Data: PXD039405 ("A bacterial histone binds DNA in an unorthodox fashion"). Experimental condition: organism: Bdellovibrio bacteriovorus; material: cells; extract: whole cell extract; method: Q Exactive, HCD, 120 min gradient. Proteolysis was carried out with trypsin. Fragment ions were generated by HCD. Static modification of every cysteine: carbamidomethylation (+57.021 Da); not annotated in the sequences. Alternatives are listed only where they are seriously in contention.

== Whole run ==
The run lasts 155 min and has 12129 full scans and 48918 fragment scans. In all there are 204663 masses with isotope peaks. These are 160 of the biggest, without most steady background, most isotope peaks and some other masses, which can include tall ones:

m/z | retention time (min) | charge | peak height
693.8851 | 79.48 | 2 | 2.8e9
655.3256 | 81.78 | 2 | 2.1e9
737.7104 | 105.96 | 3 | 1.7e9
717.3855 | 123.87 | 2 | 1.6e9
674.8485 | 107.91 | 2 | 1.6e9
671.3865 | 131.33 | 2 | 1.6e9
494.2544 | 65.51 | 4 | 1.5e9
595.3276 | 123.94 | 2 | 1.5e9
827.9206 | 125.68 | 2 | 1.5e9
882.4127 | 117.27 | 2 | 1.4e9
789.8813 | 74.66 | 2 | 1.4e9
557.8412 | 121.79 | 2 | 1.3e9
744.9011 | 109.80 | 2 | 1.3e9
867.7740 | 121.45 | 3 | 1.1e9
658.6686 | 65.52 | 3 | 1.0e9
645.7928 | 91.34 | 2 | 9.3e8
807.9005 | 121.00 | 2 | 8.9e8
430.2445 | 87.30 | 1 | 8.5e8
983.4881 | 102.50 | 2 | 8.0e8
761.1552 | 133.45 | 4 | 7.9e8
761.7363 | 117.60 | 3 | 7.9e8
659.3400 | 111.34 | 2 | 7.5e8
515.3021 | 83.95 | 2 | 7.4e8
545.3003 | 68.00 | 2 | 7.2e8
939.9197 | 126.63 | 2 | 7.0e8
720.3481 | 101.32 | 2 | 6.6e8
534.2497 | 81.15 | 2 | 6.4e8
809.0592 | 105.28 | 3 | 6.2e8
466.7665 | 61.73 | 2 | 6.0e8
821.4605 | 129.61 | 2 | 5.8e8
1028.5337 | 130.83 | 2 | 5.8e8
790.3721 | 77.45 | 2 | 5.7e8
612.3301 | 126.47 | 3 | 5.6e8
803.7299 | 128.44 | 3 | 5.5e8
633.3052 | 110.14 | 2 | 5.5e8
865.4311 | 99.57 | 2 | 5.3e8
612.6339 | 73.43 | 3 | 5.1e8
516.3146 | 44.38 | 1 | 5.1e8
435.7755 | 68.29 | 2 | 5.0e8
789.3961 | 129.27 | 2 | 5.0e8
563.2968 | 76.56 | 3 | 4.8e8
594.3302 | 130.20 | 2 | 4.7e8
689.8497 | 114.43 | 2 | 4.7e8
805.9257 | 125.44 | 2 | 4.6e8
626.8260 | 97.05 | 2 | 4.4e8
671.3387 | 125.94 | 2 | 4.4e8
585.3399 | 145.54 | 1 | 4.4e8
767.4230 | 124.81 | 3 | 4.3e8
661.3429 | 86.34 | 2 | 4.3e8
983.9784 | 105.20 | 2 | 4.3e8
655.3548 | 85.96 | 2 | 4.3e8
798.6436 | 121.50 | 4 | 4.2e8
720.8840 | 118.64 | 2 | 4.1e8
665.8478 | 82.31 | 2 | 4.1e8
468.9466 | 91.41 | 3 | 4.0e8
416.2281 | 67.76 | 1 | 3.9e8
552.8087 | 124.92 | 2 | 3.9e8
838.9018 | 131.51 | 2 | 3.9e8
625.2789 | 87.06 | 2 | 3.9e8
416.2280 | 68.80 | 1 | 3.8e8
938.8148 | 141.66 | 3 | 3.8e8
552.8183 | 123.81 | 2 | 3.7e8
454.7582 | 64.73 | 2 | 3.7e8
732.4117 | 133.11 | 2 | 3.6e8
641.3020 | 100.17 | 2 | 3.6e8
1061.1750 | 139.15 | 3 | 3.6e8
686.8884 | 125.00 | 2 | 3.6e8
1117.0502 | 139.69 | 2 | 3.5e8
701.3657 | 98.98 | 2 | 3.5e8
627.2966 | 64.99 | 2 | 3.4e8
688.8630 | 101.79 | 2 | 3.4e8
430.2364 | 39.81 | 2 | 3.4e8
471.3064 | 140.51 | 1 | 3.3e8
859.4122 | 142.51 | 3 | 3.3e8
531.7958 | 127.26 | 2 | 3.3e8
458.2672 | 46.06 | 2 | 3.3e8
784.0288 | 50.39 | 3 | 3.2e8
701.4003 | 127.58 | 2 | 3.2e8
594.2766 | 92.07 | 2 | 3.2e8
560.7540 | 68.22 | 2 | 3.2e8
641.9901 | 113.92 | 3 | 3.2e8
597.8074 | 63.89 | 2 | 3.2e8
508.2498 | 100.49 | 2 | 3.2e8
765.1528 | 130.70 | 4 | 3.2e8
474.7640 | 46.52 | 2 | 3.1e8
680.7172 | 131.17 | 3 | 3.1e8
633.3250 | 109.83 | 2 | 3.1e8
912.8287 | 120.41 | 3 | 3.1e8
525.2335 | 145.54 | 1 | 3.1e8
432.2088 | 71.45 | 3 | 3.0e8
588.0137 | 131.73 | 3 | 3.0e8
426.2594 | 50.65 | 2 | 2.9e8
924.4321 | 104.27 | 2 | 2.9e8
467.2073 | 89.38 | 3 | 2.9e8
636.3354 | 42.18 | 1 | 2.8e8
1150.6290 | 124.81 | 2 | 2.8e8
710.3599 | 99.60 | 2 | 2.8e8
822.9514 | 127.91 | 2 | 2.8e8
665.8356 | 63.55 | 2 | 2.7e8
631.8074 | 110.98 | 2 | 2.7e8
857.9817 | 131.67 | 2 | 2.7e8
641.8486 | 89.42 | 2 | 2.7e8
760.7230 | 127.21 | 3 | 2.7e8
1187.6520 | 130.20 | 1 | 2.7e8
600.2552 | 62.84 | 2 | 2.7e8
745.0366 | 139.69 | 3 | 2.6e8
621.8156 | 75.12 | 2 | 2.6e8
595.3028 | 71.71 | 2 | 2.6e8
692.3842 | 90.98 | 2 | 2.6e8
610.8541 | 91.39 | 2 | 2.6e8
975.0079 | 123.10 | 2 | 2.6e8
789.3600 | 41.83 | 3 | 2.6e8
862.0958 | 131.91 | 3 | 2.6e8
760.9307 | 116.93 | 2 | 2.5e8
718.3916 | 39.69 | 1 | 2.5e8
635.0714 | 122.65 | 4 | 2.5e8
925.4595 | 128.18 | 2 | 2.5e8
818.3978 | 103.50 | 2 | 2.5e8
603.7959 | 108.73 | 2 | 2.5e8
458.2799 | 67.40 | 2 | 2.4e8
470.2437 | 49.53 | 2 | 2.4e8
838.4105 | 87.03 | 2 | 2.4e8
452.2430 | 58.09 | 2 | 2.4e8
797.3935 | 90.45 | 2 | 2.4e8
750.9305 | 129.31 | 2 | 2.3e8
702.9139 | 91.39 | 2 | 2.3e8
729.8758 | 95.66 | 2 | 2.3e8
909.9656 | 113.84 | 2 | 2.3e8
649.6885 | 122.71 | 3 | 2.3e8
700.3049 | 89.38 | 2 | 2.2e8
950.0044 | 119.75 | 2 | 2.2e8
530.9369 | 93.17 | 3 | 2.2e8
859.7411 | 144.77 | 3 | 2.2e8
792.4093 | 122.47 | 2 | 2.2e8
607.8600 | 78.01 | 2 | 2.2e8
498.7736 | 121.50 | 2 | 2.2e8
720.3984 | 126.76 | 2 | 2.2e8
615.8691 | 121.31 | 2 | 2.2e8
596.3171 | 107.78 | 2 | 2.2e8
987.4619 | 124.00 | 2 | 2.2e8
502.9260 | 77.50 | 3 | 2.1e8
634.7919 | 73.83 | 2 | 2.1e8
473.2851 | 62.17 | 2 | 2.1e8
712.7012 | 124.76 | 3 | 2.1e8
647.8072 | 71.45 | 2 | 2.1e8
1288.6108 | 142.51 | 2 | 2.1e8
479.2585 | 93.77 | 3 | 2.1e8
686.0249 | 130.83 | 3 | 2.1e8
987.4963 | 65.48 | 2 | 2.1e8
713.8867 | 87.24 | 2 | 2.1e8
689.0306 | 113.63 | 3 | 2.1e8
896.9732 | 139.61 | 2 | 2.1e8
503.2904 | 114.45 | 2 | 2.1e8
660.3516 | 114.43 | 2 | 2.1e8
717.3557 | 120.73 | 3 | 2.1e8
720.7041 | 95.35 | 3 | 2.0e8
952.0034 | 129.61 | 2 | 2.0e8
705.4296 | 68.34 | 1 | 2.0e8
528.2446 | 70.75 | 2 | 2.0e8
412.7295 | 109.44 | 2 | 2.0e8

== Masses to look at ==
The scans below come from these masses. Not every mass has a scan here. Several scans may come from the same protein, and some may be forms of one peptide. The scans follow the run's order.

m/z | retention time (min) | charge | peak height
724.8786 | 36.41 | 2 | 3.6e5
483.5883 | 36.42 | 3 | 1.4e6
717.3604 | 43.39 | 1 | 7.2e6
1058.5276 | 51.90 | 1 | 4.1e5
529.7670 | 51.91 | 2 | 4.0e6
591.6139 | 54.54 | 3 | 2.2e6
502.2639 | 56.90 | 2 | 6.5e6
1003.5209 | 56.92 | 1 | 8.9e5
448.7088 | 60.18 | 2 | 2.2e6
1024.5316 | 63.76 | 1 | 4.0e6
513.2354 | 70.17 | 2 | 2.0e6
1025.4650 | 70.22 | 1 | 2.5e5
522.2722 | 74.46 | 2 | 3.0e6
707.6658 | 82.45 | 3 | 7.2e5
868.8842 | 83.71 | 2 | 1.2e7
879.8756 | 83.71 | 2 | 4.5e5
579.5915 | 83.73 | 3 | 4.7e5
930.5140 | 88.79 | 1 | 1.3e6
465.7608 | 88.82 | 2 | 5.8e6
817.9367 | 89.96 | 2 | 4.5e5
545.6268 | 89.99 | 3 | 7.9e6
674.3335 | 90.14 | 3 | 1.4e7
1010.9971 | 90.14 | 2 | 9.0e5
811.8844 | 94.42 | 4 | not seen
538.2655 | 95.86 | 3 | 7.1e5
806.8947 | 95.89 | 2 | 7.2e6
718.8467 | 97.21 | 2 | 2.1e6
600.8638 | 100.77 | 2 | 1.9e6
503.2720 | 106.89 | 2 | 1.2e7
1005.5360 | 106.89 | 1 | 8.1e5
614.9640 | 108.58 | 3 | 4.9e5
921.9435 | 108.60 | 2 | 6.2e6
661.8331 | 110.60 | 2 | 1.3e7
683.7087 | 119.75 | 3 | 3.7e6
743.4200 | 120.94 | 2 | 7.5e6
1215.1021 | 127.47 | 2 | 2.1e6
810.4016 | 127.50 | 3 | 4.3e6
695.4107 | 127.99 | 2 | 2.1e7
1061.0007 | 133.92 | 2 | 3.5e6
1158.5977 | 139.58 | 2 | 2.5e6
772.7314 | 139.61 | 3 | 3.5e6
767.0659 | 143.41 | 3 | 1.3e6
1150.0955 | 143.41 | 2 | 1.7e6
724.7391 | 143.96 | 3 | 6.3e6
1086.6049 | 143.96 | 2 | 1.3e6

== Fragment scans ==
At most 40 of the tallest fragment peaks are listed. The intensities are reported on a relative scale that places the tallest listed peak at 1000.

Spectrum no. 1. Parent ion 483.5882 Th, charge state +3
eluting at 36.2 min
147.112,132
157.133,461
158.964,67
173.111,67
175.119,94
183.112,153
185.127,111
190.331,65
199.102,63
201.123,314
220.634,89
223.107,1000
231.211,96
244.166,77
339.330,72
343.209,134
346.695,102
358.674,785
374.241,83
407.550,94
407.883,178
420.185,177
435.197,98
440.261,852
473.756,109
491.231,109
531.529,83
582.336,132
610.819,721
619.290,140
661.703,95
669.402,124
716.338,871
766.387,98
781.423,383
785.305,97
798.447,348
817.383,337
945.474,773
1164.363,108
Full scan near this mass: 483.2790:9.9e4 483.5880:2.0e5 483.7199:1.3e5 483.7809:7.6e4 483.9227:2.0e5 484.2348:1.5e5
Putative peptide: LDPTSHETKPPAR
Certainty: near certain, 99%
Protein: DNA topoisomerase 1 (topA, Q6MP96)
Identified fragments:
ion	m/z
y1+	175.119
y3+	343.209
y4+	440.261
y4++	220.634
y6+	669.402
y7+	798.447
y11++	610.819
y11+++	407.550
y7-NH3+	781.423
a2+	201.123

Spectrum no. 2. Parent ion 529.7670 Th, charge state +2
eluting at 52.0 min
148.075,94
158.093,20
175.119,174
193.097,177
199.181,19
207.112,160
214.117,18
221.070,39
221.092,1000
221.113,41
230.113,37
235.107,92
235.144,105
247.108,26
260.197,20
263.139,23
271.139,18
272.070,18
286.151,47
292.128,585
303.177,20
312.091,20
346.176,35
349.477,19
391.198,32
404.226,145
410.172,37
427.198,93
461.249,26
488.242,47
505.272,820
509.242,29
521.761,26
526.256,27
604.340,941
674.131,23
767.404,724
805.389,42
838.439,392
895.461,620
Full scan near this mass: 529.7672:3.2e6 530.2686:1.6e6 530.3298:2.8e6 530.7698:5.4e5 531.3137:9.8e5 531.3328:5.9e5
Putative peptide: YGAYVTTQR
Certainty: near certain, 99%
Protein: DNA topoisomerase 1 (topA, Q6MP96)
Identified fragments:
ion	m/z
y1+	175.119
y2+	303.177
y3+	404.226
y4+	505.272
y5+	604.340
y6+	767.404
y7+	838.439
y8+	895.461
b2+	221.092
b3+	292.128
y1-NH3+	158.093
y2-NH3+	286.151
y4-NH3+	488.242
a2+	193.097
internal AY-CO	207.112
internal TQ	230.113
internal AY	235.107
internal YV-CO	235.144
internal YV	263.139
internal GAYV	391.198

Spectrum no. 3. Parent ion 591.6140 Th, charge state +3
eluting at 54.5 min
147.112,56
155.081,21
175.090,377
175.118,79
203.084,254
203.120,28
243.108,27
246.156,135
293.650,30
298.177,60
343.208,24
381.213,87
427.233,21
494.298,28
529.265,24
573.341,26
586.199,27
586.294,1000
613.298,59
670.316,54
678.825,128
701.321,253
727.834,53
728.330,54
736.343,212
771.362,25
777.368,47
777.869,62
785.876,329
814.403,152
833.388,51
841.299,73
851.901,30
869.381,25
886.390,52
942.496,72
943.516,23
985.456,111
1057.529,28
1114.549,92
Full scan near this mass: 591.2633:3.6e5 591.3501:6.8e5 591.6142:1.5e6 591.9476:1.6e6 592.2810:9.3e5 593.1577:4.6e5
Putative peptide: AMVDNQGDKIDPNEAR
Certainty: near certain, 99%
Protein: DNA topoisomerase 1 (topA, Q6MP96)
Identified fragments:
ion	m/z
y1+	175.118
y2+	246.156
y5+	586.294
y5++	293.650
y6+	701.321
y7+	814.403
y8+	942.496
y9+	1057.529
y9++	529.265
y10+	1114.549
y12++	678.825
y13++	736.343
y14++	785.876
b2+	203.084
y11-NH3++	613.298
y12-NH3++	670.316
y13-NH3++	727.834
y14-NH3++	777.368
a2+	175.090
internal NQ	243.108
y13-NH3++ M+1	728.330
y14-NH3++ M+1	777.869

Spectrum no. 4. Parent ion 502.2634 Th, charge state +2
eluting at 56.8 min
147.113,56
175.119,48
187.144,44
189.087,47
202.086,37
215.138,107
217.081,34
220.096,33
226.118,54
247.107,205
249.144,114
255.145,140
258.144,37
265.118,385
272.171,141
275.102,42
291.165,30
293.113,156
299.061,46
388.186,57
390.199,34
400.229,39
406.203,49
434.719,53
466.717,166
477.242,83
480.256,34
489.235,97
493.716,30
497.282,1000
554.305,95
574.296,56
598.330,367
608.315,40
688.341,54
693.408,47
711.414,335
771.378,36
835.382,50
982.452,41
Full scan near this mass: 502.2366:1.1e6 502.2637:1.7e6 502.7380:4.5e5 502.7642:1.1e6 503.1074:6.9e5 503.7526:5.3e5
Putative peptide: EYLTPQPR
Certainty: near certain, 99%
Protein: DNA topoisomerase 1 (topA, Q6MP96)
Identified fragments:
ion	m/z
y1+	175.119
y2+	272.171
y3+	400.229
y4+	497.282
y4++	249.144
y5+	598.330
y6+	711.414
b2+	293.113
y2-NH3+	255.145
y4-NH3+	480.256
y6-H2O+	693.408
b2-H2O+	275.102
b3-H2O+	388.186
b4-H2O+	489.235
a2+	265.118
internal LT-CO	187.144
internal LT	215.138
internal PQ	226.118
Likely co-fragmented peptide: APM(ox)NPWGSK, charge 2, m/z 502.24; its peaks: y1+ 147.113, y3+ 291.165, y4+ 477.242, y5+ 574.296, y6+ 688.341

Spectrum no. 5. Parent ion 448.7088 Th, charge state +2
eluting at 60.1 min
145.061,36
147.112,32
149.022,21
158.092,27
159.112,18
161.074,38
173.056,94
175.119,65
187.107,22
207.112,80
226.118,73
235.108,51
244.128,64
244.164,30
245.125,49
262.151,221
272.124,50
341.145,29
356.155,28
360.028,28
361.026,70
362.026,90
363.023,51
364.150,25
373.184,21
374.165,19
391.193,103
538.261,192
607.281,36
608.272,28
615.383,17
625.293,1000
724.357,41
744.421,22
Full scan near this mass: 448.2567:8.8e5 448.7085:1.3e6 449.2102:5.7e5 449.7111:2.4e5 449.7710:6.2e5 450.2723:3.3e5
Putative peptide: DGVSFESR
Certainty: near certain, 99%
Protein: DNA topoisomerase 1 (topA, Q6MP96)
Identified fragments:
ion	m/z
y1+	175.119
y2+	262.151
y3+	391.193
y4+	538.261
y5+	625.293
y6+	724.357
b2+	173.056
b3+	272.124
y1-NH3+	158.092
y2-NH3+	245.125
y3-H2O+	373.184
y3-NH3+	374.165
y5-H2O+	607.281
y5-NH3+	608.272
b4-H2O+	341.145
a2+	145.061
a3+	244.128
internal VS-CO	159.112
internal VS	187.107
internal SF-CO	207.112
internal SF	235.108
internal SFE	364.150

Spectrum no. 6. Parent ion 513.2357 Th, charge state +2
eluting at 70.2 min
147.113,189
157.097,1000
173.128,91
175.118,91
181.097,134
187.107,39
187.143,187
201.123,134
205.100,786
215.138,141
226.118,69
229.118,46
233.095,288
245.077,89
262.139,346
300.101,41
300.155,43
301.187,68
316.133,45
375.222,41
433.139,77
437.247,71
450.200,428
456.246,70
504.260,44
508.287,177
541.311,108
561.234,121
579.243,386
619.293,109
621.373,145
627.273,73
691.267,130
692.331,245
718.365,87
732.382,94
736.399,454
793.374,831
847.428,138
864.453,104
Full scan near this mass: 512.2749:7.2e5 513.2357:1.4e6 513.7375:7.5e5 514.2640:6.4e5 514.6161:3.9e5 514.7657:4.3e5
Putative peptide: TMTLEGMDK
Certainty: near certain, 99%
Protein: DNA topoisomerase 1 (topA, Q6MP96)
Identified fragments:
ion	m/z
y1+	147.113
y2+	262.139
y4+	450.200
y5+	579.243
y6+	692.331
y7+	793.374
b2+	233.095
y5-H2O+	561.234
b3-H2O+	316.133
a2+	205.100
internal TL-CO	187.143
internal TL	215.138
internal LEG	300.155
internal EGMD	433.139

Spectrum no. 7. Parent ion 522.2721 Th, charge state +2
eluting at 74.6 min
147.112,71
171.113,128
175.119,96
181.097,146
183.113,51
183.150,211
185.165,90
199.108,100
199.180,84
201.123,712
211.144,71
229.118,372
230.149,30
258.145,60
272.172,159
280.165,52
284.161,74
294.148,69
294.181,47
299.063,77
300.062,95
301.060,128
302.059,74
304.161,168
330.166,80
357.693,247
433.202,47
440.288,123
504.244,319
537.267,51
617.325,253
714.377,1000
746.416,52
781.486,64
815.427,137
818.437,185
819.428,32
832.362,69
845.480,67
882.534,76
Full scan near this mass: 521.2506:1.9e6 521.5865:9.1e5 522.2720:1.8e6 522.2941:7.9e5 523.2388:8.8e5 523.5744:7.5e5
Putative peptide: DLTPIAEER
Certainty: near certain, 99%
Protein: Putative formyltransferase (Bd1681, Q6MMF2)
Identified fragments:
ion	m/z
y1+	175.119
y2+	304.161
y3+	433.202
y4+	504.244
y5+	617.325
y6+	714.377
y6++	357.693
y7+	815.427
b2+	229.118
b3+	330.166
a2+	201.123
internal TP-CO	171.113
internal TP-H2O	181.097
internal PI-CO	183.150
internal TP	199.108
internal PI	211.144

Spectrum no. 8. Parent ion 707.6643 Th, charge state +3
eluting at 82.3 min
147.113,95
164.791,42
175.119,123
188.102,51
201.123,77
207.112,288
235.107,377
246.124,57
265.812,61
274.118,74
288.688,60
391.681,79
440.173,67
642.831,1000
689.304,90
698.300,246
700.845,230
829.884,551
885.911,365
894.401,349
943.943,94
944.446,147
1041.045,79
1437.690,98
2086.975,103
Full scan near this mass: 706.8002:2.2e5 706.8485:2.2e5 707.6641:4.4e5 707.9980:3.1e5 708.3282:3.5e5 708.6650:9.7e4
Putative peptide: AYVEGSDDPEADLAEREVR
Certainty: very likely, 90%
Protein: DNA topoisomerase 1 (topA, Q6MP96)
Identified fragments:
ion	m/z
y1+	175.119
y11++	642.831
y15++	829.884
y16++	894.401
y17++	943.943
b2+	235.107
a2+	207.112
y17++ M+1	944.446

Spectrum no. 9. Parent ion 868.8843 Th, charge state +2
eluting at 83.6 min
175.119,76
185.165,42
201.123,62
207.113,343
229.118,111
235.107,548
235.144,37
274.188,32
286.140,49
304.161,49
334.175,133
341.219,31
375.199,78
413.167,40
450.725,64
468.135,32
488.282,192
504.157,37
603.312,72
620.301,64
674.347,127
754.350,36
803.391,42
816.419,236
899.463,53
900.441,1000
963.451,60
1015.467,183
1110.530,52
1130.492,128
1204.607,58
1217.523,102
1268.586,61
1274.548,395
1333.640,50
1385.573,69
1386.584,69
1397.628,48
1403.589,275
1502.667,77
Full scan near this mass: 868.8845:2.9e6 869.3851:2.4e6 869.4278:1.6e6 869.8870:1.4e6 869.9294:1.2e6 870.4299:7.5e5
Against scan 8, this peptide measures about 384.22 Da lighter. Recurring here: scan 8's b2+ and y1+. Moved by the same mass, divided by the ion's charge: scan 8's y11++ to 450.725 (y8++ here).
Putative peptide: AYVEGSDDPEADLAER
Certainty: near certain, 99%
Protein: DNA topoisomerase 1 (topA, Q6MP96)
Identified fragments:
ion	m/z
y1+	175.119
y2+	304.161
y3+	375.199
y4+	488.282
y5+	603.312
y6+	674.347
y7+	803.391
y8+	900.441
y8++	450.725
y9+	1015.467
y10+	1130.492
y11+	1217.523
y12+	1274.548
y13+	1403.589
y14+	1502.667
b2+	235.107
b3+	334.175
y13-H2O+	1385.573
a2+	207.113
internal VE-CO	201.123
internal VE	229.118
internal VEG	286.140
internal DPEA	413.167
y13-H2O+ M+1	1386.584
Likely co-fragmented peptide: VLQEGTFM(ox)PVGATESR, charge 2, m/z 869.43; its peaks: b3+ 341.219, y6+ 620.301, y8+ 816.419, y9+ 963.451, y10+ 1110.530, y12+ 1268.586, y13+ 1397.628

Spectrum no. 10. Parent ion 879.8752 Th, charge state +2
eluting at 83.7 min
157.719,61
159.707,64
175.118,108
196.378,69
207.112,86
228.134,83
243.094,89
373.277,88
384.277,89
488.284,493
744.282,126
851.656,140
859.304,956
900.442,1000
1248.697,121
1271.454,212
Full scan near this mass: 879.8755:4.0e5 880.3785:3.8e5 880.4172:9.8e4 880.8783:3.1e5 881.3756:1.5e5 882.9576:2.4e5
Putative peptide: AYVEGSDDPEADLAER plus a sodium ion in place of a proton (+21.982 Da), site not determined
Certainty: toss-up, 40%
Could also be: another sequence or form, toss-up, 60%
Protein: DNA topoisomerase 1 (topA, Q6MP96), if the peptide is right
Identified fragments:
ion	m/z
y1+	175.118
y4+	488.284
y8+	900.442
b7+	744.282
b8+	859.304
b12+	1271.454
a2+	207.112

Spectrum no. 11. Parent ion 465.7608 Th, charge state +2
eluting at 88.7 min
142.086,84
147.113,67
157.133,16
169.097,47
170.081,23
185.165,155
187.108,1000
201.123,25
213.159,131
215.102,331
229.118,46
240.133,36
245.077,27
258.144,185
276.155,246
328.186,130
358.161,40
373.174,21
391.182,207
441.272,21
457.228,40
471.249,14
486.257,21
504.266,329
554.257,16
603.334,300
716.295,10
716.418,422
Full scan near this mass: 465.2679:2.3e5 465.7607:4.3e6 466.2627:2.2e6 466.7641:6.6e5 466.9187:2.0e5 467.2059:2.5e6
Putative peptide: DVLVLDEK
Certainty: near certain, 99%
Protein: DNA topoisomerase 1 (topA, Q6MP96)
Identified fragments:
ion	m/z
y1+	147.113
y2+	276.155
y3+	391.182
y4+	504.266
y5+	603.334
y6+	716.418
b2+	215.102
b3+	328.186
y2-H2O+	258.144
y3-H2O+	373.174
y4-H2O+	486.257
a2+	187.108
internal VL-CO	185.165
internal LD-CO	201.123
internal VL	213.159
internal LD	229.118
internal DE	245.077
internal LDE	358.161
internal LVLD	441.272
internal VLDE	457.228

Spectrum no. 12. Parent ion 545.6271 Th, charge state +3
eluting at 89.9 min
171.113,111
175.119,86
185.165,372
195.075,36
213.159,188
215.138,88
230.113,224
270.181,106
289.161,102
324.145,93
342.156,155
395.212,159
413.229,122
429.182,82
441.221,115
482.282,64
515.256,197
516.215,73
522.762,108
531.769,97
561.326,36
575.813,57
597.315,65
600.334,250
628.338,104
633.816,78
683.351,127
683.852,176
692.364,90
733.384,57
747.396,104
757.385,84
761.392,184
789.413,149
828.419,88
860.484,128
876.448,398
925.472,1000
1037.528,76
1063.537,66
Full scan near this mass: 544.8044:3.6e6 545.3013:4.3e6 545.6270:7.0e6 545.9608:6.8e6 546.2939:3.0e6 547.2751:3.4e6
Putative peptide: LGVVGFHPAELPENR
Certainty: near certain, 99%
Protein: Putative formyltransferase (Bd1681, Q6MMF2)
Identified fragments:
ion	m/z
y1+	175.119
y2+	289.161
y4+	515.256
y5+	628.338
y6+	757.385
y7+	828.419
y8+	925.472
y9++	531.769
y11++	633.816
y12++	683.351
y14++	761.392
b2+	171.113
b3+	270.181
y9-H2O++	522.762
b9-H2O+	860.484
b12-H2O++	600.334
internal GFH	342.156
internal VGFH	441.221
y12++ M+1	683.852

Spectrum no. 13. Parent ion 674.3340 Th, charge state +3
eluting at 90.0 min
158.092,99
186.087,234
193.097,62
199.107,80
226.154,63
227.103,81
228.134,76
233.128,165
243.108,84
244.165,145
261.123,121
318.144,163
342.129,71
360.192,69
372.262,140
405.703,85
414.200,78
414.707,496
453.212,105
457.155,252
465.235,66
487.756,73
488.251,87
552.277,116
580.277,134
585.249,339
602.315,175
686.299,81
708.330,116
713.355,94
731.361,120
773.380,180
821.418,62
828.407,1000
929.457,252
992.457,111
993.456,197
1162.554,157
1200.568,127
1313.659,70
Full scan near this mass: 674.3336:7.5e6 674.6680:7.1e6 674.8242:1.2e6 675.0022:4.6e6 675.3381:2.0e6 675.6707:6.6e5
Putative peptide: YGPYVQLGDVTPEDDKPK
Certainty: near certain, 99%
Protein: DNA topoisomerase 1 (topA, Q6MP96)
Identified fragments:
ion	m/z
y2+	244.165
y3+	372.262
y5+	602.315
y6+	731.361
y7+	828.407
y7++	414.707
y8+	929.457
y8++	465.235
y11+	1200.568
y12+	1313.659
b3+	318.144
b5+	580.277
b6+	708.330
b7+	821.418
b9+	993.456
y2-H2O+	226.154
y6-H2O+	713.355
y7-H2O++	405.703
a2+	193.097
a5+	552.277
internal TP	199.107
internal PE	227.103
internal VQ	228.134
internal PY-CO	233.128
internal PY	261.123
internal PED	342.129
internal PYV	360.192
internal QLGD	414.200
internal PEDD	457.155
internal PYVQ	488.251
internal PEDDK	585.249

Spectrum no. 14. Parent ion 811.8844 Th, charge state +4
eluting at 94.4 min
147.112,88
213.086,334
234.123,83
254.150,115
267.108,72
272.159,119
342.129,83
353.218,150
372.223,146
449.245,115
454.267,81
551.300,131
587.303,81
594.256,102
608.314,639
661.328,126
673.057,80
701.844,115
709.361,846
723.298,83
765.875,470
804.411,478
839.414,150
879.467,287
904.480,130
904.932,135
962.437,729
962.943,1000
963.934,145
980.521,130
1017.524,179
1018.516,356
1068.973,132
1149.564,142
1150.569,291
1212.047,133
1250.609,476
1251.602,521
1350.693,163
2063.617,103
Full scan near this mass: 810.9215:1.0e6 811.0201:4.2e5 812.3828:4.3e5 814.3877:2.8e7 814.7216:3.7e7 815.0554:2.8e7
Putative peptide: GAQEAHEAIRPAGNQFMDPDETGLTGTQFR
Certainty: very likely, 90%
Protein: DNA topoisomerase 1 (topA, Q6MP96)
Identified fragments:
ion	m/z
y4+	551.300
y5+	608.314
y6+	709.361
y8+	879.467
y9+	980.521
y12++	661.328
b6+	594.256
b7+	723.298
b14++	701.844
b15++	765.875
b16++	839.414
b17++	904.932
b18++	962.437
b23++	1212.047
internal DP	213.086
internal TGL-H2O	254.150
internal HE	267.108
internal TGL	272.159
internal PDE	342.129
b18++ M+1	962.943

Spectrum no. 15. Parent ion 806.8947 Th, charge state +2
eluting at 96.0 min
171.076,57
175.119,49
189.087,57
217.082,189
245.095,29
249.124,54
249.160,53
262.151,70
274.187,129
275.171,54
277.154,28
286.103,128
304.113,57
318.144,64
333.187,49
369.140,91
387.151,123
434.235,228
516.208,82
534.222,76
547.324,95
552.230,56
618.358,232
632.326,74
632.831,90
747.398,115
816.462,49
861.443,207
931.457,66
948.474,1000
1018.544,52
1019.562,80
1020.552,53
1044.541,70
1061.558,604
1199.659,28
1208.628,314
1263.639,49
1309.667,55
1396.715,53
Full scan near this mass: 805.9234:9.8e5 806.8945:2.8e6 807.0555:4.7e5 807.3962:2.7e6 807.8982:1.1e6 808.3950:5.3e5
Putative peptide: TDSTFLSNEAITASR
Certainty: near certain, 99%
Protein: DNA topoisomerase 1 (topA, Q6MP96)
Identified fragments:
ion	m/z
y1+	175.119
y2+	262.151
y3+	333.187
y4+	434.235
y5+	547.324
y6+	618.358
y7+	747.398
y8+	861.443
y9+	948.474
y10+	1061.558
y11+	1208.628
y12+	1309.667
y13+	1396.715
b2+	217.082
b3+	304.113
b5+	552.230
y9-NH3+	931.457
y10-NH3+	1044.541
b3-H2O+	286.103
b4-H2O+	387.151
b5-H2O+	534.222
a2+	189.087
internal TF	249.124

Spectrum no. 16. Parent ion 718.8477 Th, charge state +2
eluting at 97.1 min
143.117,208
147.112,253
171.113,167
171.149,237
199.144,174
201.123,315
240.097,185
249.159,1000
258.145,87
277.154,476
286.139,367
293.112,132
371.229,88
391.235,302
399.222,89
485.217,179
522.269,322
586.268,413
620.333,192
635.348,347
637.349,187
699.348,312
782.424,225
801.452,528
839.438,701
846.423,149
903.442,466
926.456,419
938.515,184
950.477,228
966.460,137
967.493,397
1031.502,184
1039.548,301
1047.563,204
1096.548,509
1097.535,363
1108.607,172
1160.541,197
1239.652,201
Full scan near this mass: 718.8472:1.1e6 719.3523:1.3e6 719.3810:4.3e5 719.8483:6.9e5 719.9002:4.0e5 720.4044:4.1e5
Putative peptide: LYEQGFITYM(ox)R
Certainty: near certain, 99%
Protein: DNA topoisomerase 1 (topA, Q6MP96)
Identified fragments:
ion	m/z
y3+	485.217
y4+	586.268
y5+	699.348
y6+	846.423
y7+	903.442
y8+	1031.502
y9+	1160.541
b2+	277.154
y4-CH4SO+	522.269
y5-CH4SO+	635.348
y6-CH4SO+	782.424
y7-CH4SO+	839.438
y9-CH4SO+	1096.548
b9-H2O+	1097.535
a2+	249.159
Likely co-fragmented peptide: VVMGLHPEIAPFK, charge 2, m/z 719.40; its peaks: y1+ 147.112, b2+ 199.144, y3+ 391.235, b6+ 637.349, y7+ 801.452, y8+ 938.515, b10+ 1047.563, y11+ 1239.652

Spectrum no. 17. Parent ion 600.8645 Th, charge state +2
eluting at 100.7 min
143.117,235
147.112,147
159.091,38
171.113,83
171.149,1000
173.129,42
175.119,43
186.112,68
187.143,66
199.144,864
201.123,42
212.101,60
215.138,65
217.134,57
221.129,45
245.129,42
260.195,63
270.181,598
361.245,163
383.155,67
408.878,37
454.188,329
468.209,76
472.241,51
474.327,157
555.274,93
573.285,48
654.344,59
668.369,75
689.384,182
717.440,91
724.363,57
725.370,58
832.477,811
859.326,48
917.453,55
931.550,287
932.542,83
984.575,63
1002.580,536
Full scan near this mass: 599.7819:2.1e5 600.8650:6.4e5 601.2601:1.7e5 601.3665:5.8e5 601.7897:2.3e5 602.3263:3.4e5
Putative peptide: VVAVN(deam)GSVLTIK
Certainty: near certain, 98%
Protein: Putative formyltransferase (Bd1681, Q6MMF2)
Identified fragments:
ion	m/z
y1+	147.112
y2+	260.195
y3+	361.245
y4+	474.327
y8+	832.477
y9+	931.550
y10+	1002.580
b2+	199.144
b3+	270.181
y10-H2O+	984.575
a2+	171.149
internal VA-CO	143.117
internal VA	171.113
internal LT-CO	187.143
internal LT	215.138

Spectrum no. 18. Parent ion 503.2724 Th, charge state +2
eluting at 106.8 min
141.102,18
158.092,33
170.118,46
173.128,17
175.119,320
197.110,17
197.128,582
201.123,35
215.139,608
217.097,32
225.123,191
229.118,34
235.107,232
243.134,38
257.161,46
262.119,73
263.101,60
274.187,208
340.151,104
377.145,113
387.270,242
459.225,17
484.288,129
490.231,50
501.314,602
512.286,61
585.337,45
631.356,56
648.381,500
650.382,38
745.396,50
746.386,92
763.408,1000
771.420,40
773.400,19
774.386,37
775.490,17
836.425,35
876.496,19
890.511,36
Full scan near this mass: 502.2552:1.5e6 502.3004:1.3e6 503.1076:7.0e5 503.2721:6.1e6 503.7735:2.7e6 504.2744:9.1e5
Putative peptide: EIDFNLVR
Certainty: near certain, 99%
Protein: DNA topoisomerase 1 (topA, Q6MP96)
Identified fragments:
ion	m/z
y1+	175.119
y2+	274.187
y3+	387.270
y4+	501.314
y5+	648.381
y6+	763.408
y7+	876.496
b2+	243.134
y1-NH3+	158.092
y2-NH3+	257.161
y4-NH3+	484.288
y5-NH3+	631.356
y6-H2O+	745.396
y6-NH3+	746.386
b2-H2O+	225.123
b3-H2O+	340.151
a2+	215.139
internal ID-CO	201.123
internal ID	229.118
internal DF-CO	235.107
internal FN	262.119
internal DF	263.101
internal DFN	377.145
internal IDFN	490.231

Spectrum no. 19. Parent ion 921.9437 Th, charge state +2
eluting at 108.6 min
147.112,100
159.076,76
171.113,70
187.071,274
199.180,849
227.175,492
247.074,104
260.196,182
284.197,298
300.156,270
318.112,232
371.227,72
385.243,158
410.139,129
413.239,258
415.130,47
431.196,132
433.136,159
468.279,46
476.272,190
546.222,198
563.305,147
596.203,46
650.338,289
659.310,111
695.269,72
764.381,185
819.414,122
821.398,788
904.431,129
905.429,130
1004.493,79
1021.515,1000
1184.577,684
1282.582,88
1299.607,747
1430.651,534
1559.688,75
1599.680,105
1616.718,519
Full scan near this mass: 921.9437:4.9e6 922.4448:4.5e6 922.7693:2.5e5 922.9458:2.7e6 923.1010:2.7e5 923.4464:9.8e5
Putative peptide: LLGEMDYVTGNSSSELK
Certainty: near certain, 99%
Protein: DUF3299 domain-containing protein (Bd1108, Q6MNX1)
Identified fragments:
ion	m/z
y1+	147.112
y2+	260.196
y4+	476.272
y5+	563.305
y6+	650.338
y7+	764.381
y8+	821.398
y10+	1021.515
y11+	1184.577
y12+	1299.607
y13+	1430.651
y14+	1559.688
y15+	1616.718
b2+	227.175
b3+	284.197
b4+	413.239
b6+	659.310
y3-H2O+	371.227
y9-H2O+	904.431
y9-NH3+	905.429
y12-NH3+	1282.582
y15-NH3+	1599.680
a2+	199.180
a4+	385.243
internal TG	159.076
internal LG	171.113
internal GE	187.071
internal MD	247.074
internal LGE	300.156
internal GEM	318.112
internal MDY	410.139
internal LGEM	431.196
internal GEMD	433.136

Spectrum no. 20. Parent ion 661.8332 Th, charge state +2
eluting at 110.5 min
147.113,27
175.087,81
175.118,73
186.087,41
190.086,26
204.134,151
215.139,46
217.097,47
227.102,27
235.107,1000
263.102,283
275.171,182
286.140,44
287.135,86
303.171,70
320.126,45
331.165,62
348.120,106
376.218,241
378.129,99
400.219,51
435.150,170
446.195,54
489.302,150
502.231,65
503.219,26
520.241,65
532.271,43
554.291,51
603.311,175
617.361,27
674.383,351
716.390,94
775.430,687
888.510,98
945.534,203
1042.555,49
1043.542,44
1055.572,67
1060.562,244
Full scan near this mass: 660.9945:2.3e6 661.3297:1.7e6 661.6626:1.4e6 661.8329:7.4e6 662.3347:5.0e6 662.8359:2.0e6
Putative peptide: DFDGLTGQLTAGK
Certainty: near certain, 99%
Protein: DNA topoisomerase 1 (topA, Q6MP96)
Identified fragments:
ion	m/z
y1+	147.113
y2+	204.134
y3+	275.171
y4+	376.218
y5+	489.302
y6+	617.361
y7+	674.383
y8+	775.430
y9+	888.510
y10+	945.534
y11+	1060.562
b2+	263.102
b3+	378.129
b4+	435.150
y11-H2O+	1042.555
y11-NH3+	1043.542
a2+	235.107
internal GQ	186.087
internal LT	215.139
internal DGL	286.140
internal TGQ	287.135
internal FDG	320.126
internal LTGQ	400.219
Likely co-fragmented peptide: M(ox)ANLEHVDPELIAEIDR, charge 3, m/z 661.00; its peaks: y1+ 175.118, y4+ 532.271, y5+ 603.311, y6+ 716.390, y9+ 1055.572

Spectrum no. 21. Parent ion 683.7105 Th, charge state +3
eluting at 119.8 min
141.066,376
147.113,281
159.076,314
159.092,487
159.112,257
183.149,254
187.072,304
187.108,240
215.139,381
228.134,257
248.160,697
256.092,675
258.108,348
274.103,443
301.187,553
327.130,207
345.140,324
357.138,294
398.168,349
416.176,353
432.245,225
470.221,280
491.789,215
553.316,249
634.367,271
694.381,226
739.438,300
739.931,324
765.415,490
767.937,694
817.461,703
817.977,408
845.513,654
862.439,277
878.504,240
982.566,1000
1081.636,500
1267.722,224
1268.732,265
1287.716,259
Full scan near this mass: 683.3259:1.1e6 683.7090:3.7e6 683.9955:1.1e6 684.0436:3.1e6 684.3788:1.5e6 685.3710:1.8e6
Putative peptide: GTDAAVGPIWVHGTLNLVTK
Certainty: near certain, 99%
Protein: DUF3299 domain-containing protein (Bd1108, Q6MNX1)
Identified fragments:
ion	m/z
y1+	147.113
y2+	248.160
y8+	845.513
y9+	982.566
y9++	491.789
y10+	1081.636
y11+	1267.722
y11++	634.367
y13++	739.438
y14++	767.937
b2+	159.076
b3+	274.103
b4+	345.140
b5+	416.176
b2-H2O+	141.066
b3-H2O+	256.092
b4-H2O+	327.130
b5-H2O+	398.168
internal DA	187.072
internal TL	215.139
internal LN	228.134
internal DAA	258.108
imm W	159.092
y11+ M+1	1268.732

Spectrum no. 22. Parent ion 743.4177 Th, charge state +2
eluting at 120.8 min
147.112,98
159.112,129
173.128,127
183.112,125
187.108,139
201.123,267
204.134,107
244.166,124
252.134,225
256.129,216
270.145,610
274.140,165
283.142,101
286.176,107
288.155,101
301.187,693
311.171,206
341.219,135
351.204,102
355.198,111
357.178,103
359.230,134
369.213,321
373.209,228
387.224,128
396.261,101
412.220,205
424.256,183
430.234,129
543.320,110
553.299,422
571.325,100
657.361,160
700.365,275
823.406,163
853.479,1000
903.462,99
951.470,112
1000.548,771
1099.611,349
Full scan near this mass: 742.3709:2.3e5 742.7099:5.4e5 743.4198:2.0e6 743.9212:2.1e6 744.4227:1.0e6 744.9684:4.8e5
Putative peptide: LSSVVFPVNIEPGK
Certainty: near certain, 99%
Protein: Putative formyltransferase (Bd1681, Q6MMF2)
Identified fragments:
ion	m/z
y1+	147.112
y2+	204.134
y3+	301.187
y4+	430.234
y5+	543.320
y6+	657.361
y8+	853.479
y9+	1000.548
y10+	1099.611
b2+	201.123
b3+	288.155
b4+	387.224
y2-NH3+	187.108
y4-H2O+	412.220
b2-H2O+	183.112
b3-H2O+	270.145
b4-H2O+	369.213
a2+	173.128
a4+	359.230
internal SSV-H2O	256.129
internal SSV	274.140
internal SVV	286.176
internal PVN	311.171
internal NIE	357.178
internal SSVV	373.209
internal PVNI	424.256
internal PVNIE	553.299

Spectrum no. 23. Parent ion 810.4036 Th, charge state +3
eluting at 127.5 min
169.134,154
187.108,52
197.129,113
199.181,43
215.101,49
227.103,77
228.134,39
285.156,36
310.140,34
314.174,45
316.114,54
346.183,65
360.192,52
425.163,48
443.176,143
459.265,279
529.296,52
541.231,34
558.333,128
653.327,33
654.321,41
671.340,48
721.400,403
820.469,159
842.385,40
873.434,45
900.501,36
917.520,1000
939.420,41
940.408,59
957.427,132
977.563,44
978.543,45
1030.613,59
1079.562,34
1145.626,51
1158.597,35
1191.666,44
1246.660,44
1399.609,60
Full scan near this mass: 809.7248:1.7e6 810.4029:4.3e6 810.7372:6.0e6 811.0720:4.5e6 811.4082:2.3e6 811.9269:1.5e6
Putative peptide: INGADSLGNDPETDLPVYVLNGR
Certainty: near certain, 99%
Protein: DNA topoisomerase 1 (topA, Q6MP96)
Identified fragments:
ion	m/z
y3+	346.183
y4+	459.265
y5+	558.333
y6+	721.400
y7+	820.469
y8+	917.520
y9+	1030.613
y10+	1145.626
y11+	1246.660
b2+	228.134
b3+	285.156
b7+	671.340
b9+	842.385
b10+	957.427
b14+	1399.609
y8-NH3+	900.501
b6-NH3+	541.231
b7-H2O+	653.327
b7-NH3+	654.321
b10-H2O+	939.420
b10-NH3+	940.408
internal PV-CO	169.134
internal PV	197.129
internal PE	227.103
internal PVY	360.192
internal DPET	443.176

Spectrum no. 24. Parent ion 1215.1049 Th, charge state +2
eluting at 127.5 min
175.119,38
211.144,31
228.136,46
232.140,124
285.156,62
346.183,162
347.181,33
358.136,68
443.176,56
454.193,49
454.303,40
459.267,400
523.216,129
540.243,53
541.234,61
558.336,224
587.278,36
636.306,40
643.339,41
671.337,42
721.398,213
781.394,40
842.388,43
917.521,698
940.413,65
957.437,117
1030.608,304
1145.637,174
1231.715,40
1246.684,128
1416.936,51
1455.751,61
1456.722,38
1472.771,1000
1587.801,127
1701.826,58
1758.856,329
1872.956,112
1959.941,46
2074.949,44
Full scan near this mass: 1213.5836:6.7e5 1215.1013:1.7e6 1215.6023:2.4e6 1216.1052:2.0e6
The same neutral mass as scan 23, at another charge and at about the same time. The peaks in common include scan 23's y3+, y4+, y5+, y6+, y8+, y9+, y10+ and y11+.
Putative peptide: INGADSLGNDPETDLPVYVLNGR
Certainty: near certain, 99%
Protein: DNA topoisomerase 1 (topA, Q6MP96)
Identified fragments:
ion	m/z
y1+	175.119
y2+	232.140
y3+	346.183
y4+	459.267
y5+	558.336
y6+	721.398
y8+	917.521
y9+	1030.608
y10+	1145.637
y11+	1246.684
y13+	1472.771
y14+	1587.801
y16+	1758.856
b2+	228.136
b3+	285.156
b7+	671.337
b10+	957.437
y13-NH3+	1455.751
b5-NH3+	454.193
b6-H2O+	540.243
a7+	643.339
internal LP	211.144
internal NGAD	358.136
internal DPET	443.176

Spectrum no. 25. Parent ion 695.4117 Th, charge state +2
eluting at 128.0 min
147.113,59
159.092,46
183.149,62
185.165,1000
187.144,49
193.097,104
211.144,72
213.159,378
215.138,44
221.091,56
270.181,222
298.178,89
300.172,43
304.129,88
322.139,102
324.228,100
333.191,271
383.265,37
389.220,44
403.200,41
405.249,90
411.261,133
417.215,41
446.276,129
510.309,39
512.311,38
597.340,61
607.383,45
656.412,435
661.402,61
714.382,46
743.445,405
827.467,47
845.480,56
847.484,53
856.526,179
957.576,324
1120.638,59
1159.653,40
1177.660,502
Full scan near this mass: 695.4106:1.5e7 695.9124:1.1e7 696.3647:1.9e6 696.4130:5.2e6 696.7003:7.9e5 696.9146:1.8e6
Putative peptide: LVGYTISPLLWK
Certainty: near certain, 99%
Protein: DNA topoisomerase 1 (topA, Q6MP96)
Identified fragments:
ion	m/z
y1+	147.113
y2+	333.191
y3+	446.276
y5+	656.412
y6+	743.445
y7+	856.526
y8+	957.576
y9+	1120.638
y10+	1177.660
b2+	213.159
b3+	270.181
y10-H2O+	1159.653
a2+	185.165
internal PL-CO	183.149
internal TI-CO	187.144
internal GY-CO	193.097
internal PL	211.144
internal TI	215.138
internal GY	221.091
internal ISP	298.178
internal LW	300.172
internal GYT-H2O	304.129
internal GYT	322.139
internal PLL	324.228
internal ISPL	411.261
internal PLLW	510.309
imm W	159.092

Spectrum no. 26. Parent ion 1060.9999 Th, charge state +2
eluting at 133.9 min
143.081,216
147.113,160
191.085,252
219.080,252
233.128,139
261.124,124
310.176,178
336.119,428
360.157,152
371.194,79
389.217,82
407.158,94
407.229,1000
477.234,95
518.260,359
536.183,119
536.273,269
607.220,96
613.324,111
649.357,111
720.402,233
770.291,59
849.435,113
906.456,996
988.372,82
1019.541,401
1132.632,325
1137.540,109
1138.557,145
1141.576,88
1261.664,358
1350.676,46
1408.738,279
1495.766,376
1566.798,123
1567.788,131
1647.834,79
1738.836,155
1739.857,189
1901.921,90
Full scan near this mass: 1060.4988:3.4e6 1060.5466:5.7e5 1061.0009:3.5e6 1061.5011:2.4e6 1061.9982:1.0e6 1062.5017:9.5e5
Putative peptide: SMYGDASFELIGEAIEPYK isolated at M+1
Certainty: near certain, 99%
Protein: DUF3299 domain-containing protein (Bd1108, Q6MNX1)
Identified fragments:
ion	m/z
y1+	147.113
y2+	310.176
y3+	407.229
y4+	536.273
y5+	649.357
y7+	849.435
y8+	906.456
y9+	1019.541
y10+	1132.632
y11+	1261.664
y12+	1408.738
y13+	1495.766
y14+	1566.798
y17+	1901.921
b2+	219.080
b9+	988.372
y3-H2O+	389.217
y4-H2O+	518.260
b5-H2O+	536.183
b6-H2O+	607.220
a2+	191.085
internal PY-CO	233.128
internal PY	261.124
internal YGD	336.119
internal IGEA	371.194
internal YGDA	407.158
internal SFEL	477.234

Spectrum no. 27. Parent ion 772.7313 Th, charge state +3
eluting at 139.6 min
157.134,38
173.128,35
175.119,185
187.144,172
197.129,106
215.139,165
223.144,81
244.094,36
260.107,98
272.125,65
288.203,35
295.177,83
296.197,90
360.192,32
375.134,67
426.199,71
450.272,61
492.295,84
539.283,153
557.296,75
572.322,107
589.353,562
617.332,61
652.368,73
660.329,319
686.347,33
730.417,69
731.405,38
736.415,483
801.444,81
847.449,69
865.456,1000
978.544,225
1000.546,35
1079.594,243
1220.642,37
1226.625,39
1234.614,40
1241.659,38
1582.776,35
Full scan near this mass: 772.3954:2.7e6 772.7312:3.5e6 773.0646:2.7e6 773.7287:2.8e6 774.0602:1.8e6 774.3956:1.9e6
Putative peptide: ITVGDALFGASGM(ox)TIEFPGFLR isolated at M+1
Certainty: near certain, 99%
Protein: DNA topoisomerase 1 (topA, Q6MP96)
Identified fragments:
ion	m/z
y1+	175.119
y2+	288.203
y4+	492.295
y5+	589.353
y5++	295.177
y6+	736.415
y7+	865.456
y8+	978.544
y9+	1079.594
y10+	1226.625
b2+	215.139
b6+	557.296
y5-NH3+	572.322
y6-NH3++	360.192
y7-H2O+	847.449
b2-H2O+	197.129
b3-H2O+	296.197
b6-H2O+	539.283
b7-H2O+	652.368
a2+	187.144
internal GDA	244.094
internal VGD	272.125

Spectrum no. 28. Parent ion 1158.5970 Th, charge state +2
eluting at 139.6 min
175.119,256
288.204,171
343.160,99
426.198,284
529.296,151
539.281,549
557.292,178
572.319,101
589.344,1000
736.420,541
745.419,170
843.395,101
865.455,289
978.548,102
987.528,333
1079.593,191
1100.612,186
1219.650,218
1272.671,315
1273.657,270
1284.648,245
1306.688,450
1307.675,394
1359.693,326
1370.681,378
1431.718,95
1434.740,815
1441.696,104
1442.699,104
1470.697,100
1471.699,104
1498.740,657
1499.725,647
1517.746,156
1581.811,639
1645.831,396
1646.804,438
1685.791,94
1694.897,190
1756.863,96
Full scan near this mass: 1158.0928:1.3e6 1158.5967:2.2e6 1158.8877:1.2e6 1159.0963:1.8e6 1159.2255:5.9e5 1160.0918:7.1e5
Putative peptide: ITVGDALFGASGM(ox)TIEFPGFLR isolated at M+1
Certainty: near certain, 99%
Protein: DNA topoisomerase 1 (topA, Q6MP96)
Identified fragments:
ion	m/z
y1+	175.119
y2+	288.204
y5+	589.344
y6+	736.420
y7+	865.455
y8+	978.548
y9+	1079.593
y12+	1370.681
y13+	1441.696
y14+	1498.740
y15+	1645.831
b6+	557.292
y5-NH3+	572.319
y11-CH4SO+	1219.650
y12-CH4SO+	1306.688
y14-CH4SO+	1434.740
y15-CH4SO+	1581.811
y16-CH4SO+	1694.897
b6-H2O+	539.281
a6+	529.296
internal VGDA	343.160
y13+ M+1	1442.699

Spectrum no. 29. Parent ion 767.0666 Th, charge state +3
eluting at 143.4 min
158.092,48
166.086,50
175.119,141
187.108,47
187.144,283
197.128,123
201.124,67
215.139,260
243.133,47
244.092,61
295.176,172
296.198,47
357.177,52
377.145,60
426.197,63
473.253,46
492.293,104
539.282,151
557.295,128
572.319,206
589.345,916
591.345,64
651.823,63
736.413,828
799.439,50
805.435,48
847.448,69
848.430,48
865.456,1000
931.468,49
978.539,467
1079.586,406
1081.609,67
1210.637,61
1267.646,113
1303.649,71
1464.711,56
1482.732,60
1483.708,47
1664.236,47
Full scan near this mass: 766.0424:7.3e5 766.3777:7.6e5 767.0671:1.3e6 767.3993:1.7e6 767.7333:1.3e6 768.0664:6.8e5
Putative peptide: ITVGDALFGASGMTIEFPGFLR
Certainty: near certain, 99%
Protein: DNA topoisomerase 1 (topA, Q6MP96)
Identified fragments:
ion	m/z
y1+	175.119
y4+	492.293
y5+	589.345
y5++	295.176
y6+	736.413
y7+	865.456
y8+	978.539
y9+	1079.586
y10+	1210.637
y11+	1267.646
y14+	1482.732
b2+	215.139
b6+	557.295
y1-NH3+	158.092
y5-NH3+	572.319
y7-H2O+	847.448
y7-NH3+	848.430
b2-H2O+	197.128
b3-H2O+	296.198
b6-H2O+	539.282
b8-H2O+	799.439
a2+	187.144
internal TV	201.124
internal IE	243.133
internal GDA	244.092
internal GDAL	357.177
internal SGMT	377.145

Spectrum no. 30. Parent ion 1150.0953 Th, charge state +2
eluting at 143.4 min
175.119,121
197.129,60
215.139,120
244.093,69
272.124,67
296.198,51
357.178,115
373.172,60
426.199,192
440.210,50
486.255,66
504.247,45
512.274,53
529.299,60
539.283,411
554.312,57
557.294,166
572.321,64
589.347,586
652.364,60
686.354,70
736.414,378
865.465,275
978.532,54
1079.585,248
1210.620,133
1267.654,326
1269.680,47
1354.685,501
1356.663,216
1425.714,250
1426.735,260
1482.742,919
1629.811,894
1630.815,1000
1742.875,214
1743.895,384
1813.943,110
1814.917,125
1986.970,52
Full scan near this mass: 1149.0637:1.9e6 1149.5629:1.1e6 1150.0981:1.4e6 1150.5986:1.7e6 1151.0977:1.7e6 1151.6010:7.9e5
Same neutral mass as scan 29, in a different charge state and at about the same time. Recurring here: scan 29's y5+, y6+, y7+, y8+, y9+, y10+, y11+ and y14+.
Putative peptide: ITVGDALFGASGMTIEFPGFLR
Certainty: near certain, 99%
Protein: DNA topoisomerase 1 (topA, Q6MP96)
Identified fragments:
ion	m/z
y1+	175.119
y5+	589.347
y6+	736.414
y7+	865.465
y8+	978.532
y9+	1079.585
y10+	1210.620
y11+	1267.654
y12+	1354.685
y13+	1425.714
y14+	1482.742
y15+	1629.811
y16+	1742.875
y17+	1813.943
b2+	215.139
b5+	486.255
b6+	557.294
y5-NH3+	572.321
b2-H2O+	197.129
b3-H2O+	296.198
b6-H2O+	539.283
b7-H2O+	652.364
a6+	529.299
internal GDA	244.093
internal VGD	272.124
internal GDAL	357.178
internal TVGD	373.172
y15+ M+1	1630.815

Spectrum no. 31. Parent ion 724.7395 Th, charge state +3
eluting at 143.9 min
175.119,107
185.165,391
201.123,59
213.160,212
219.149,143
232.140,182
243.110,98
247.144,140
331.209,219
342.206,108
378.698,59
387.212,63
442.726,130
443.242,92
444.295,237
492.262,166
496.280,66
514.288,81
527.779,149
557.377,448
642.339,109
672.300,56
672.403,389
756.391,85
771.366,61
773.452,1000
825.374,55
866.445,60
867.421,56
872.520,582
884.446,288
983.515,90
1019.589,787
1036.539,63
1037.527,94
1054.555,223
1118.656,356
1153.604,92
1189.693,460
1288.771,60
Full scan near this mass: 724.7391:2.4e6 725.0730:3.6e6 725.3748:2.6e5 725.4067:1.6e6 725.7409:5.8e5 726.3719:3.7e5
Putative peptide: VIETAQNQVAVFVTDLLVGR
Certainty: near certain, 99%
Protein: Putative formyltransferase (Bd1681, Q6MMF2)
Identified fragments:
ion	m/z
y1+	175.119
y2+	232.140
y3+	331.209
y4+	444.295
y5+	557.377
y6+	672.403
y7+	773.452
y8+	872.520
y9+	1019.589
y10+	1118.656
y11+	1189.693
y12+	1288.771
b2+	213.160
b3+	342.206
b5+	514.288
b6+	642.339
b7+	756.391
b8+	884.446
b9+	983.515
b10+	1054.555
b5-H2O+	496.280
b8-H2O+	866.445
b8-NH3+	867.421
b10-H2O+	1036.539
b10-NH3+	1037.527
a2+	185.165
internal VT	201.123
internal VF-CO	219.149
internal QN	243.110
internal VF	247.144

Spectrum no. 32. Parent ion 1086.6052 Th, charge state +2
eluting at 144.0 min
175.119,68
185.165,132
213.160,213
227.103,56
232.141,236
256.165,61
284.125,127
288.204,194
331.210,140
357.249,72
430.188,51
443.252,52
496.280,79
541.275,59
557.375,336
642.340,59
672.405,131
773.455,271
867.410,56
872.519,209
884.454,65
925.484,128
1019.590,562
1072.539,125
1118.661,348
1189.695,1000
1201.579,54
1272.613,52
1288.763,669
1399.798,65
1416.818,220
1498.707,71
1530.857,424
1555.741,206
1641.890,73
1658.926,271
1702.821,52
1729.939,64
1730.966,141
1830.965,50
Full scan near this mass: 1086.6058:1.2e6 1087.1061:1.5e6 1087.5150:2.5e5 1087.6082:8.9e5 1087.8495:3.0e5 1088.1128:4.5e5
The same neutral mass as scan 31, at another charge and at about the same time. The peaks in common include that scan's y5+, y6+, y7+, y8+, y9+, y10+, y11+ and y12+.
Putative peptide: VIETAQNQVAVFVTDLLVGR
Certainty: near certain, 99%
Protein: Putative formyltransferase (Bd1681, Q6MMF2)
Identified fragments:
ion	m/z
y1+	175.119
y2+	232.141
y3+	331.210
y5+	557.375
y6+	672.405
y7+	773.455
y8+	872.519
y9+	1019.590
y10+	1118.661
y11+	1189.695
y12+	1288.763
y13+	1416.818
y14+	1530.857
y15+	1658.926
y16+	1729.939
b2+	213.160
b4+	443.252
b6+	642.340
b8+	884.454
y13-NH3+	1399.798
y15-NH3+	1641.890
b5-H2O+	496.280
b8-NH3+	867.410
a2+	185.165
Likely co-fragmented peptide: AIAYMQSTGIADTAYFGPEAEFFIFDDIR, charge 3, m/z 1087.18; its peaks: b3+ 256.165, y2+ 288.204, y7+ 925.484, y13+ 1555.741, y14+ 1702.821

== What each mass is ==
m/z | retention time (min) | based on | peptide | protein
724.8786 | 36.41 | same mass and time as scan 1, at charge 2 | LDPTSHETKPPAR | topA
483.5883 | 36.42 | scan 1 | LDPTSHETKPPAR | topA
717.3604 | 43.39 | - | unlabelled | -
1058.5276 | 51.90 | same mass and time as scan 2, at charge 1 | YGAYVTTQR | topA
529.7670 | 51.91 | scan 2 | YGAYVTTQR | topA
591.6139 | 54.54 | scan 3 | AMVDNQGDKIDPNEAR | topA
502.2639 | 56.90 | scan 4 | EYLTPQPR | topA
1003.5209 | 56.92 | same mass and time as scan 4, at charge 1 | EYLTPQPR | topA
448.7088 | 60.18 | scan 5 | DGVSFESR | topA
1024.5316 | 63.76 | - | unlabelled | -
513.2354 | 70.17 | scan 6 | TMTLEGMDK | topA
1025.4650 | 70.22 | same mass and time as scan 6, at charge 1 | TMTLEGMDK | topA
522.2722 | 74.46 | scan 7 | DLTPIAEER | Putative formyltransferase (Q6MMF2)
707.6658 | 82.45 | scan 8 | AYVEGSDDPEADLAEREVR | topA
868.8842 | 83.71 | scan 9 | AYVEGSDDPEADLAER | topA
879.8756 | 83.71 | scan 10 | AYVEGSDDPEADLAER and a sodium ion in place of a proton (+21.982 Da), position not fixed by the fragments (only a guess) | topA, if the peptide is right
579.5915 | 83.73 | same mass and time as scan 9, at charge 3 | AYVEGSDDPEADLAER | topA
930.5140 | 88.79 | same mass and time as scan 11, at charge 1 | DVLVLDEK | topA
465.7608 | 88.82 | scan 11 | DVLVLDEK | topA
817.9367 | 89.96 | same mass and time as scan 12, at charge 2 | LGVVGFHPAELPENR | Putative formyltransferase (Q6MMF2)
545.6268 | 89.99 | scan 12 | LGVVGFHPAELPENR | Putative formyltransferase (Q6MMF2)
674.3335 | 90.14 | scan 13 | YGPYVQLGDVTPEDDKPK | topA
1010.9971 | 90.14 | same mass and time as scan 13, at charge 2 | YGPYVQLGDVTPEDDKPK | topA
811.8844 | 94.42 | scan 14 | GAQEAHEAIRPAGNQFMDPDETGLTGTQFR | topA
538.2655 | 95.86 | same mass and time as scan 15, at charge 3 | TDSTFLSNEAITASR | topA
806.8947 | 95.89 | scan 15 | TDSTFLSNEAITASR | topA
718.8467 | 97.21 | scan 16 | LYEQGFITYM(ox)R | topA
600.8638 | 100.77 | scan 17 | VVAVN(deam)GSVLTIK | Putative formyltransferase (Q6MMF2)
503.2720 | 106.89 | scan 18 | EIDFNLVR | topA
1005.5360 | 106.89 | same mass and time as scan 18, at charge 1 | EIDFNLVR | topA
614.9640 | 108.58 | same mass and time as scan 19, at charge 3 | LLGEMDYVTGNSSSELK | DUF3299 domain-containing protein (Q6MNX1)
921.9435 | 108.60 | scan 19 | LLGEMDYVTGNSSSELK | DUF3299 domain-containing protein (Q6MNX1)
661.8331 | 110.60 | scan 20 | DFDGLTGQLTAGK | topA
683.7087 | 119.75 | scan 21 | GTDAAVGPIWVHGTLNLVTK | DUF3299 domain-containing protein (Q6MNX1)
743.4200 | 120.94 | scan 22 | LSSVVFPVNIEPGK | Putative formyltransferase (Q6MMF2)
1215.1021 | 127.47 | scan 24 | INGADSLGNDPETDLPVYVLNGR | topA
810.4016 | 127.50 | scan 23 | INGADSLGNDPETDLPVYVLNGR | topA
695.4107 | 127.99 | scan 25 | LVGYTISPLLWK | topA
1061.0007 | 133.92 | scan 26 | SMYGDASFELIGEAIEPYK isolated at M+1 | DUF3299 domain-containing protein (Q6MNX1)
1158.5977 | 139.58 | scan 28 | ITVGDALFGASGM(ox)TIEFPGFLR isolated at M+1 | topA
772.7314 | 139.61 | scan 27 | ITVGDALFGASGM(ox)TIEFPGFLR isolated at M+1 | topA
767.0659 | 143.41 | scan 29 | ITVGDALFGASGMTIEFPGFLR | topA
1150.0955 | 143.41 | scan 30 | ITVGDALFGASGMTIEFPGFLR | topA
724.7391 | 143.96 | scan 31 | VIETAQNQVAVFVTDLLVGR | Putative formyltransferase (Q6MMF2)
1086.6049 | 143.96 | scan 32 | VIETAQNQVAVFVTDLLVGR | Putative formyltransferase (Q6MMF2)

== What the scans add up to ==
- Scans 1, 2, 3, 4, 5, 6, 8, 9, 11, 13, 14, 15, 16, 18, 20, 23, 24, 25, 27, 28, 29 and 30: 18 peptides of DNA topoisomerase 1 (topA, Q6MP96). These scans cover residues 148-155, 166-177, 221-228, 242-262, 321-346, 356-363, 372-401, 427-467, 482-494, 594-618, 626-634 and 665-705 of its 909 residues. Scan 10 may belong here too.
- Scans 7, 12, 17, 22, 31 and 32: 5 peptides of Putative formyltransferase (Bd1681, Q6MMF2). These scans cover residues 44-52, 98-112, 165-184 and 247-272 of its 295 residues.
- Scans 19, 21 and 26: 3 peptides of DUF3299 domain-containing protein (Bd1108, Q6MNX1). These scans cover residues 28-44, 98-117 and 119-137 of its 137 residues.